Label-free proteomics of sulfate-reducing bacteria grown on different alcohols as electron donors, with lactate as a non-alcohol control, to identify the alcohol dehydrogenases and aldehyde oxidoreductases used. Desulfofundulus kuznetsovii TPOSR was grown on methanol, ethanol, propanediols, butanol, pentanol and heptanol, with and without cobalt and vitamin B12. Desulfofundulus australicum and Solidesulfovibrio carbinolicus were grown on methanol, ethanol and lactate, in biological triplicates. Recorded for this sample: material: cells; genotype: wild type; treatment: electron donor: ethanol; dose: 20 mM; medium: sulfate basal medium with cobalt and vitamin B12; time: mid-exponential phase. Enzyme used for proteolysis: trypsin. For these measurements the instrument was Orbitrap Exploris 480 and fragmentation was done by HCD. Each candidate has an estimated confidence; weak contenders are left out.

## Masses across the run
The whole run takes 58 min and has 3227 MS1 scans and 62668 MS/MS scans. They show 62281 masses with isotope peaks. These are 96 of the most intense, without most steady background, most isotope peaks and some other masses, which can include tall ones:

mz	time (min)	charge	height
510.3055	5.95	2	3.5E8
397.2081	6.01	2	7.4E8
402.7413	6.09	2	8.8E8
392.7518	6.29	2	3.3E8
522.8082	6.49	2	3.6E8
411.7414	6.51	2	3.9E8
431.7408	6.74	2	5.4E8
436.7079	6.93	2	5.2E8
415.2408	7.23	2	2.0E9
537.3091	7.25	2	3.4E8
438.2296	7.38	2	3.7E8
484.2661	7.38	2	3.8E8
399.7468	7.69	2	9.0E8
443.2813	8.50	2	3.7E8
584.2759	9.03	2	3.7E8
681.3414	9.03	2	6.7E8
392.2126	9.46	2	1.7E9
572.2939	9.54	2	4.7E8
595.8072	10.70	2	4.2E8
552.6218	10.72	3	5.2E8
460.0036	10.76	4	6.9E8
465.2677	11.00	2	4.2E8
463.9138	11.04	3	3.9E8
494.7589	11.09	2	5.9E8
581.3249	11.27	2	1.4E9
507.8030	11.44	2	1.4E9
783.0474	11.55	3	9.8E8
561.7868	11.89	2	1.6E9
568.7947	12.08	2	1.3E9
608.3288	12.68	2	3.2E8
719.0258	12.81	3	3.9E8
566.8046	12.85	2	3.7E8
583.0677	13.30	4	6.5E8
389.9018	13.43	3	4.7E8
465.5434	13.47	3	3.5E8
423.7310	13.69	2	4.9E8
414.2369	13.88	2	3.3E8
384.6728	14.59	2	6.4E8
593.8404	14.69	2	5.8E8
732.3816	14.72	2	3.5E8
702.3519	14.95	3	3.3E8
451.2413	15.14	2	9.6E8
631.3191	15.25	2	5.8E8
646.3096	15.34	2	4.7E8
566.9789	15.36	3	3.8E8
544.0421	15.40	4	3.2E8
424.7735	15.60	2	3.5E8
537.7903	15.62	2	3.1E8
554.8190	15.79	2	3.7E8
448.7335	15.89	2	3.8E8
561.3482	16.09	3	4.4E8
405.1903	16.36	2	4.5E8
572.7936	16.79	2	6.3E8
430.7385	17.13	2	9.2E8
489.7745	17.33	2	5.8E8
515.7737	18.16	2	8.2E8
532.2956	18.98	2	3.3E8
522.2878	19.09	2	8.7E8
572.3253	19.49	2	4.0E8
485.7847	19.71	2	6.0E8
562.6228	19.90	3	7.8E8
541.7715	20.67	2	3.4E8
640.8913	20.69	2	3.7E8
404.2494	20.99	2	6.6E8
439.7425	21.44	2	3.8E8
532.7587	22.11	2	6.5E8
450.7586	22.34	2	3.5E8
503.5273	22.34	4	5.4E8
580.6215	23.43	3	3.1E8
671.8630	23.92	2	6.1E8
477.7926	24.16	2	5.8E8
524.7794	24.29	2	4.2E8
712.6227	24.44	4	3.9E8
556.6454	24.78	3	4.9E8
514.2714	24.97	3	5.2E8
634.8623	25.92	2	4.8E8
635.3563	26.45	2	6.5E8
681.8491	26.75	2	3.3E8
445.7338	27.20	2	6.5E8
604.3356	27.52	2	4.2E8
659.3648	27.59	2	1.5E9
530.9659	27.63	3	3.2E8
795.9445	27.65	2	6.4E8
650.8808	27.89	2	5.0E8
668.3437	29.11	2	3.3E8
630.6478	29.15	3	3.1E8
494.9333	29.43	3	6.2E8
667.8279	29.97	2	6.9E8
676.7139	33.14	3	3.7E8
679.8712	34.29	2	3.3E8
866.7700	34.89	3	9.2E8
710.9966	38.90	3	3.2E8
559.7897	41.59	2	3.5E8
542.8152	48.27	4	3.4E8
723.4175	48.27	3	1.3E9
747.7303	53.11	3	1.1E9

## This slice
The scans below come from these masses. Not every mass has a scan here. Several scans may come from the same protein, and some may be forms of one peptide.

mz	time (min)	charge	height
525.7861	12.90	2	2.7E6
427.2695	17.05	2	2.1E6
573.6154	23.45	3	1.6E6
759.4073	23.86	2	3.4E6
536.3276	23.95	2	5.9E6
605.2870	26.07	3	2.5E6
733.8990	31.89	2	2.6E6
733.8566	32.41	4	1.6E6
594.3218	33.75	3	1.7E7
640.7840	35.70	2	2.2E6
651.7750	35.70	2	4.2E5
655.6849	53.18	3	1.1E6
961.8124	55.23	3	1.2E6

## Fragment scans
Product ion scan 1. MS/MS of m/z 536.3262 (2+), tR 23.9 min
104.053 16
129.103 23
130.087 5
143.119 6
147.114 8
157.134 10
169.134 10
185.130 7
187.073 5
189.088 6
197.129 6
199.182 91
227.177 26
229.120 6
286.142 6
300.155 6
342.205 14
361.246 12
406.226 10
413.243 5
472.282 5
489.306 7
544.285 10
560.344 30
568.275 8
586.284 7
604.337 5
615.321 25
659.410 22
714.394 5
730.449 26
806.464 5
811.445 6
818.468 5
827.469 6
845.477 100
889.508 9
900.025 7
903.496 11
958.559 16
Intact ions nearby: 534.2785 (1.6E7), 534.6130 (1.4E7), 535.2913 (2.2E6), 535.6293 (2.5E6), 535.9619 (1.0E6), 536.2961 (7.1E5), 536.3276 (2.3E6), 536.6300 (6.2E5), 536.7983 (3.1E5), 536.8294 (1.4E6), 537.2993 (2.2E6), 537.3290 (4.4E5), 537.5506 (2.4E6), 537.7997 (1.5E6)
Peaks accounted for: y(1) (147.114) | y(3) (361.246) | y(4) (489.306) | y(5) (560.344) | y(6) (659.410) | y(7) (730.449) | y(8) (845.477) | y(9) (958.559) | b(2) (227.177) | b(3) (342.205) | b(4) (413.243) | y(1)-18 (129.103) | y(1)-17 (130.087) | y(4)-17 (472.282) | y(8)-18 (827.469) | a(2) (199.182) | internal DA (187.073) | internal LD (229.120) | internal DAV (286.142) | internal LDA (300.155)
Peptide matches:
  LLDAVAQTIK | 0.99

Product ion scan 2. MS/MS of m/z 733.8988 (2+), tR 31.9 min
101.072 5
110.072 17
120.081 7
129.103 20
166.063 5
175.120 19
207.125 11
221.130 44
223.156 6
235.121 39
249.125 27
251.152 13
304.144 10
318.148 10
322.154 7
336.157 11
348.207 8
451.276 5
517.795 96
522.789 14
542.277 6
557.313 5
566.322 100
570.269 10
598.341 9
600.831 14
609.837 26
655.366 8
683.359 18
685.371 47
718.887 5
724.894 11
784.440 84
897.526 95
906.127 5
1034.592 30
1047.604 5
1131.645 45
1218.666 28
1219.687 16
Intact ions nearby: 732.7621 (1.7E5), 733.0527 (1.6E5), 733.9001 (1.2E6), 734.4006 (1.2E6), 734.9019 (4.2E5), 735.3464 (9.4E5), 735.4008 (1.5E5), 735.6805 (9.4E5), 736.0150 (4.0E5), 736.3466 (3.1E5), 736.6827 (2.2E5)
Peaks accounted for: y(1) (175.120) | y(4) (598.341) | y(5) (685.371) | y(6) (784.440) | y(7) (897.526) | y(8) (1034.592) | y(8)(2+) (517.795) | y(9) (1131.645) | y(9)(2+) (566.322) | y(10) (1218.666) | y(10)(2+) (609.837) | b(2) (249.125) | b(3) (336.157) | b(5) (570.269) | b(6) (683.359) | y(9)-18(2+) (557.313) | y(10)-18(2+) (600.831) | b(3)-18 (318.148) | a(2) (221.130) | a(5) (542.277) | prec-18(2+) (724.894) | internal PH-28 (207.125) | internal HL-28 (223.156) | internal PH (235.121) | internal HL (251.152) | internal SPH-18 (304.144) | internal SPH (322.154) | internal PHL (348.207) | imm H (110.072) | imm F (120.081)
Peptide matches:
  TFSPHLVSFYLR | 0.99

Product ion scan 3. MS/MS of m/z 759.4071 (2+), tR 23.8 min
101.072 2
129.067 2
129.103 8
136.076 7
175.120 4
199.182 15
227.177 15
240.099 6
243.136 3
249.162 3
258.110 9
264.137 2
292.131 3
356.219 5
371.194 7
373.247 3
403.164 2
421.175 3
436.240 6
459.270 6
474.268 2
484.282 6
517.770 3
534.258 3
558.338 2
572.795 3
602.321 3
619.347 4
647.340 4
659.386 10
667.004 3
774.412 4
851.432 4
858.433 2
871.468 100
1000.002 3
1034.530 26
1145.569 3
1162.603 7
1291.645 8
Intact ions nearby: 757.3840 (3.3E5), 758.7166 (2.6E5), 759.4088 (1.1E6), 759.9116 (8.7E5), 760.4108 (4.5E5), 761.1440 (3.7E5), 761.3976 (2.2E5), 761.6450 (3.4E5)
Peaks accounted for: y(1) (175.120) | y(5) (459.270) | y(6) (558.338) | y(7) (659.386) | y(8) (774.412) | y(9) (871.468) | y(9)(2+) (436.240) | y(10) (1034.530) | y(10)(2+) (517.770) | y(11) (1162.603) | y(12) (1291.645) | b(2) (227.177) | b(3) (356.219) | b(4) (484.282) | b(5) (647.340) | y(11)-17 (1145.569) | y(11)-18(2+) (572.795) | a(2) (199.182) | a(5) (619.347) | internal EQ-18 (240.099) | internal LE (243.136) | internal EQ (258.110) | internal QY-28 (264.137) | internal QY (292.131) | internal LEQ (371.194) | internal EQY-18 (403.164) | internal EQY (421.175) | internal LEQY (534.258) | imm Q (101.072) | imm Y (136.076)
Peptide matches:
  LLEQYPDTVAAAAR | 0.99

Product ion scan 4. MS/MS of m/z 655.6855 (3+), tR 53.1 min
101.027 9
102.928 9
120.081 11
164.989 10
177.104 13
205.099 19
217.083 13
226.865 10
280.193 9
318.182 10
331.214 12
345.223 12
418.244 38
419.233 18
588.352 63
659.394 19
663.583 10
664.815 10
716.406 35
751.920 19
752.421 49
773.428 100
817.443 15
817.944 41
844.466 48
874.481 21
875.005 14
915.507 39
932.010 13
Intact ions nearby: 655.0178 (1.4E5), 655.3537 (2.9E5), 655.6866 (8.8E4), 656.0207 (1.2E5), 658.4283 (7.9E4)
Peaks accounted for: y(3) (331.214) | y(4) (418.244) | y(6) (588.352) | y(7) (659.394) | y(8) (716.406) | y(9) (773.428) | y(10) (844.466) | y(11) (915.507) | b(2) (205.099) | b(3) (318.182) | b(4) (419.233) | a(2) (177.104) | imm F (120.081)
Peptide matches:
  GFLTMIADSLAAGGAGLSVGR isolated at M+1 | 0.99

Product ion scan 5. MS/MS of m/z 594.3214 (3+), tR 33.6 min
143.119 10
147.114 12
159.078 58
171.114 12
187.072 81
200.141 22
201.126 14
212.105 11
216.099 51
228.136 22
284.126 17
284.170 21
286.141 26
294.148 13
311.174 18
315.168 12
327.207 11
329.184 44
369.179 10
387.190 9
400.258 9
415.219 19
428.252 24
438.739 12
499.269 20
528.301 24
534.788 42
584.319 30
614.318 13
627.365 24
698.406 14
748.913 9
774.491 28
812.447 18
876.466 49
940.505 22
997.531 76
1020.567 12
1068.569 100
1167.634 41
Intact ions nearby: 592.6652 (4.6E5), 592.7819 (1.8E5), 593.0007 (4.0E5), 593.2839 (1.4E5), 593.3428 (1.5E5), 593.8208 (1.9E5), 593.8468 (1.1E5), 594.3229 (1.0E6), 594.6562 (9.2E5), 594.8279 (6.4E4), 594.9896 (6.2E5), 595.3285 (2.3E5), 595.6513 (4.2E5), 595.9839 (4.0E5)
Peaks accounted for: y(1) (147.114) | y(2) (284.170) | y(3) (415.219) | y(4) (528.301) | y(5) (627.365) | y(6) (698.406) | y(7) (812.447) | y(9) (940.505) | y(10) (997.531) | y(10)(2+) (499.269) | y(11) (1068.569) | y(11)(2+) (534.788) | y(12) (1167.634) | y(12)(2+) (584.319) | b(2) (187.072) | b(3) (286.141) | b(4) (387.190) | b(6) (614.318) | b(4)-18 (369.179) | a(2) (159.078) | internal AV-28 (143.119) | internal AV (171.114) | internal NI-28 (200.141) | internal VT (201.126) | internal TN (216.099) | internal NI (228.136) | internal TNI-18 (311.174) | internal VTN (315.168) | internal NIV (327.207) | internal TNI (329.184) | internal VTNI (428.252)
Peptide matches:
  DAVTNIVAGGANAVLMHK | 0.99

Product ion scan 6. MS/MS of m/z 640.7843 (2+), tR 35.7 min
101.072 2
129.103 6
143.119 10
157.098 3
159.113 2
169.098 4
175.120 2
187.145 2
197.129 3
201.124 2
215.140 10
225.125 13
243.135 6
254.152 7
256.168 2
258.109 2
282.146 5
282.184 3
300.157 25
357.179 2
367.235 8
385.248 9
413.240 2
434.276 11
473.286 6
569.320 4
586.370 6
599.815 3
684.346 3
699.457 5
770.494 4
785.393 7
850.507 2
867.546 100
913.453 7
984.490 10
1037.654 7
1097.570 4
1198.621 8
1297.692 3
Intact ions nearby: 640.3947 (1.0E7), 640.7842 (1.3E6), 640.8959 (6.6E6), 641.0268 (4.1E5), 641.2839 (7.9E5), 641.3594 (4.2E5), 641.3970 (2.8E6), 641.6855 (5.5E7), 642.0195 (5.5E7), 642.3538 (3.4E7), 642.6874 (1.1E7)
Peaks accounted for: y(3)-17 (258.109) | b(2)-18 (169.098) | a(2) (159.113) | imm Q (101.072)
Peptide matches:
  SVDEAMEMLAQG | 0.60
  another sequence or form | 0.40
Probably co-isolated: GVVEQLVTLAQTDSVHAR/3 at m/z 641.69, with b(2) (157.098) | y(1) (175.120) | b(3) (256.168) | y(6) (684.346) | y(7) (785.393) | y(8) (913.453) | y(9) (984.490) | y(10) (1097.570) | y(11) (1198.621) | y(12) (1297.692)

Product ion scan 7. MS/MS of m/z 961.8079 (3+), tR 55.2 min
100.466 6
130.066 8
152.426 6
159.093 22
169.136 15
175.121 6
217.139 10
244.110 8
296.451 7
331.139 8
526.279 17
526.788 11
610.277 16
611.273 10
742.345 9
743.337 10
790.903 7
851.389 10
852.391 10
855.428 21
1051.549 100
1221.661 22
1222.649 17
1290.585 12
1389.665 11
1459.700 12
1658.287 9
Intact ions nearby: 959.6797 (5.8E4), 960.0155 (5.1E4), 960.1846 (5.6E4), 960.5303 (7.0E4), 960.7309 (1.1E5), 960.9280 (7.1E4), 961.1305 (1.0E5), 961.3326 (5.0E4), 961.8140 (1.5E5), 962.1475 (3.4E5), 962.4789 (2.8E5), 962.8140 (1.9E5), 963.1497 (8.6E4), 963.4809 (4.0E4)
Peaks accounted for: y(1) (175.121) | y(6) (742.345) | y(7) (855.428) | y(9) (1051.549) | y(9)(2+) (526.279) | y(11) (1221.661) | b(11)(2+) (610.277) | b(12) (1290.585) | b(13) (1389.665) | b(16)-18(2+) (851.389) | a(2) (217.139) | internal WG (244.110) | imm W (159.093)
Peptide matches:
  MLDDMGRVTEAAVSWGIPVLAMMYAR | 0.90

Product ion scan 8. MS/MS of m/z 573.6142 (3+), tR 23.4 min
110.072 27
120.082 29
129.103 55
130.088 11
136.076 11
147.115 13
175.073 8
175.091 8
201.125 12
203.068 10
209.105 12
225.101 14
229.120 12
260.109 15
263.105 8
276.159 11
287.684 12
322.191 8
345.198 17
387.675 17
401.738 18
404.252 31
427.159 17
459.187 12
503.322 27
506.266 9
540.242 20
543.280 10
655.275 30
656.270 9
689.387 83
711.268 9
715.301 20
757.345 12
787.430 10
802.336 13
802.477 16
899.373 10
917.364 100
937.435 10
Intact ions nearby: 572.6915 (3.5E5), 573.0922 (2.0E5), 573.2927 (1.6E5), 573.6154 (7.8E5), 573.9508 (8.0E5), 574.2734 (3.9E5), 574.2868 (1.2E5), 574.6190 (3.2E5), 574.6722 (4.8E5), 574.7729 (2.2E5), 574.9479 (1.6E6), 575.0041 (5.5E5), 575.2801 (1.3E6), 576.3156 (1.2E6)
Peaks accounted for: y(1) (147.115) | y(2) (276.159) | y(3) (404.252) | y(4) (503.322) | y(5)(2+) (287.684) | y(6) (689.387) | y(6)(2+) (345.198) | y(7) (802.477) | y(7)(2+) (401.738) | y(13)(3+) (506.266) | b(2) (203.068) | b(4) (427.159) | b(5) (540.242) | b(6) (655.275) | b(7) (802.336) | b(8) (917.364) | b(8)(2+) (459.187) | y(1)-18 (129.103) | y(1)-17 (130.088) | b(8)-18 (899.373) | a(2) (175.073) | internal LD-28 (201.125) | internal SH (225.101) | internal LD (229.120) | internal DF (263.105) | imm H (110.072) | imm F (120.082)
Peptide matches:
  SDSHLDFDLDAVKEK | 0.99

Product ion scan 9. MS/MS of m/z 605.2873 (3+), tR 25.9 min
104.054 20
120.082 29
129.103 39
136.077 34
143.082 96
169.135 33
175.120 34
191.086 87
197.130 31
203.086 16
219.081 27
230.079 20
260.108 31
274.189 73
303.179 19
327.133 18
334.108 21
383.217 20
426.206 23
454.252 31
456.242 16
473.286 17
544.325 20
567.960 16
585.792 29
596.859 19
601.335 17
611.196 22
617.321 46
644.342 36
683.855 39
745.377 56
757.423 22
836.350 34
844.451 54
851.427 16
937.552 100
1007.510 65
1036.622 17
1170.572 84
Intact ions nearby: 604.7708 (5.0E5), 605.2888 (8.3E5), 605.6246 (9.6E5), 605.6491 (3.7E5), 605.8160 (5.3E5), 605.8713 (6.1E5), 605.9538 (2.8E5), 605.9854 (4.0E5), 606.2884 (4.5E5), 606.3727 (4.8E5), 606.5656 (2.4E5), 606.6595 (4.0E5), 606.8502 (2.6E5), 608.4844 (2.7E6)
Peaks accounted for: y(1) (175.120) | y(3) (383.217) | y(4) (454.252) | y(5) (617.321) | y(6) (745.377) | y(7) (844.451) | y(8) (1007.510) | y(9) (1170.572) | y(9)(2+) (585.792) | y(11)(2+) (683.855) | b(2) (219.081) | b(3) (334.108) | a(2) (191.086) | internal PV-28 (169.135) | internal PV (197.130) | internal DN (230.079) | internal DNP (327.133) | internal VYY (426.206) | imm M (104.054) | imm Y (136.077)
Peptide matches:
  SMDNPVYYVQYAHAR | 0.99

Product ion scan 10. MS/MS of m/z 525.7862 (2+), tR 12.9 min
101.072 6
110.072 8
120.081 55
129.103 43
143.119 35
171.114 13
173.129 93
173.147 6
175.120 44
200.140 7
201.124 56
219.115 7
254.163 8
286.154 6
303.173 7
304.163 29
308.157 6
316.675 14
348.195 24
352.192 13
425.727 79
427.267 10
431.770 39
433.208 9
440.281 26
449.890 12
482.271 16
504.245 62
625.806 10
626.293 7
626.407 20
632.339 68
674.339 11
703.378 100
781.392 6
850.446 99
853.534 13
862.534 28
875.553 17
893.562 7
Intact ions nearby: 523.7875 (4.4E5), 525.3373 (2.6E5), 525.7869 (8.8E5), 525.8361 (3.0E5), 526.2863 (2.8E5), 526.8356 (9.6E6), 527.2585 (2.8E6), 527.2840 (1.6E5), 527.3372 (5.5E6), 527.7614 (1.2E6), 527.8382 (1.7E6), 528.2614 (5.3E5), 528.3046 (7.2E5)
Peaks accounted for: y(1) (175.120) | y(2) (304.163) | y(3) (433.208) | y(4) (504.245) | y(5) (632.339) | y(5)(2+) (316.675) | y(6) (703.378) | y(6)(2+) (352.192) | y(7) (850.446) | y(7)(2+) (425.727) | y(8)(2+) (482.271) | b(2) (201.124) | b(3) (348.195) | y(2)-18 (286.154) | y(5)-17(2+) (308.157) | a(2) (173.129) | internal AK (200.140) | internal FA (219.115) | imm F (120.081)
Peptide matches:
  SLFAKAEER | 0.99

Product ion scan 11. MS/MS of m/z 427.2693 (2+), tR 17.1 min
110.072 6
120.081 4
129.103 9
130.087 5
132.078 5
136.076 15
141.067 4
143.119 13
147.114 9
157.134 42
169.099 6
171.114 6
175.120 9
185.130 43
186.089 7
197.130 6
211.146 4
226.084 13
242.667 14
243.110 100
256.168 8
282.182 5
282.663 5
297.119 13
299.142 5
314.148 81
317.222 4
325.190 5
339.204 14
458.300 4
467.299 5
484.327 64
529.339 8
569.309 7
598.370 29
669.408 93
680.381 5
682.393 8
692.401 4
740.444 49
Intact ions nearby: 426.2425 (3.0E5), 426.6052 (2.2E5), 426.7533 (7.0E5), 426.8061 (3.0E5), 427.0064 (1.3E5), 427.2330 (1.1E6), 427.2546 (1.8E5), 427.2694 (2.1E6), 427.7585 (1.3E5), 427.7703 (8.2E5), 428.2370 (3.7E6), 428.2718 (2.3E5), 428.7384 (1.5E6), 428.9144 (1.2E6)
Peaks accounted for: y(1) (175.120) | y(4) (484.327) | y(4)(2+) (242.667) | y(5) (598.370) | y(6) (669.408) | y(7) (740.444) | b(2) (185.130) | b(3) (256.168) | y(4)-17 (467.299) | a(2) (157.134) | internal AN (186.089) | internal PL (211.146) | internal NPL (325.190)
Peptide matches:
  LAANPLVR | 0.99

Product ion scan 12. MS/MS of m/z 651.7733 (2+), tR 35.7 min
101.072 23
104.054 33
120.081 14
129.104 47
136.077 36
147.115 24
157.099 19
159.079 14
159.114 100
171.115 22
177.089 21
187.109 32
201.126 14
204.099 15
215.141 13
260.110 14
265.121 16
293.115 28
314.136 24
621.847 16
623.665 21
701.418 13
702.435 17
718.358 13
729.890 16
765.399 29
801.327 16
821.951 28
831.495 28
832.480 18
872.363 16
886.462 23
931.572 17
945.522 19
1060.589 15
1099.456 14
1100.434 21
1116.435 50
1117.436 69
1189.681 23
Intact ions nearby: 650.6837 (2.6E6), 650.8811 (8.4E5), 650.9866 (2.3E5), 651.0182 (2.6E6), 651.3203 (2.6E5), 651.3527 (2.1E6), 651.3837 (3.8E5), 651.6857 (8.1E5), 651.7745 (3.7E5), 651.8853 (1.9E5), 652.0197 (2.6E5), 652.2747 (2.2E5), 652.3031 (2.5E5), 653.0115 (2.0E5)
Peaks accounted for: none
Peptide matches: unassigned

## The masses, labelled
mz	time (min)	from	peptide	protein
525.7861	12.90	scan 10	SLFAKAEER	argS
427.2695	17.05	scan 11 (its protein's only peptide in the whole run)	LAANPLVR	Nitroreductase (A0A4P6HTH6) (rests on one peptide)
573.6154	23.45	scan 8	SDSHLDFDLDAVKEK	argS
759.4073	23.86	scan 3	LLEQYPDTVAAAAR	argS
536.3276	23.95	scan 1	LLDAVAQTIK	argS
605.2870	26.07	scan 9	SMDNPVYYVQYAHAR	argS
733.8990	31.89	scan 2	TFSPHLVSFYLR	argS
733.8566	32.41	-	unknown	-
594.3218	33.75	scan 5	DAVTNIVAGGANAVLMHK	2-amino-3,7-dideoxy-D-threo-hept-6-ulosonate synthase (A0A4P6HK84)
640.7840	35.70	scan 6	SVDEAMEMLAQG (uncertain)	2-amino-3,7-dideoxy-D-threo-hept-6-ulosonate synthase (A0A4P6HK84), if the peptide is right
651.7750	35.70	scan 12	unknown	-
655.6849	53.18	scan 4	GFLTMIADSLAAGGAGLSVGR isolated at M+1	2-amino-3,7-dideoxy-D-threo-hept-6-ulosonate synthase (A0A4P6HK84)
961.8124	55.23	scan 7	MLDDMGRVTEAAVSWGIPVLAMMYAR	2-amino-3,7-dideoxy-D-threo-hept-6-ulosonate synthase (A0A4P6HK84)

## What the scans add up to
- Scans 1, 2, 3, 8, 9 and 10: 6 peptides of Arginine--tRNA ligase (argS, A0A4P6HNX3, Solidesulfovibrio carbinolicus). These scans cover residues 407-436, 439-447, 473-498 and 528-537 of its 551 residues.
- Scans 4, 5 and 7: 3 peptides of 2-amino-3,7-dideoxy-D-threo-hept-6-ulosonate synthase (C3Y92_08785, A0A4P6HK84, Solidesulfovibrio carbinolicus). These scans cover residues 42-59, 123-148 and 211-231 of its 266 residues. Scan 6 may belong here too.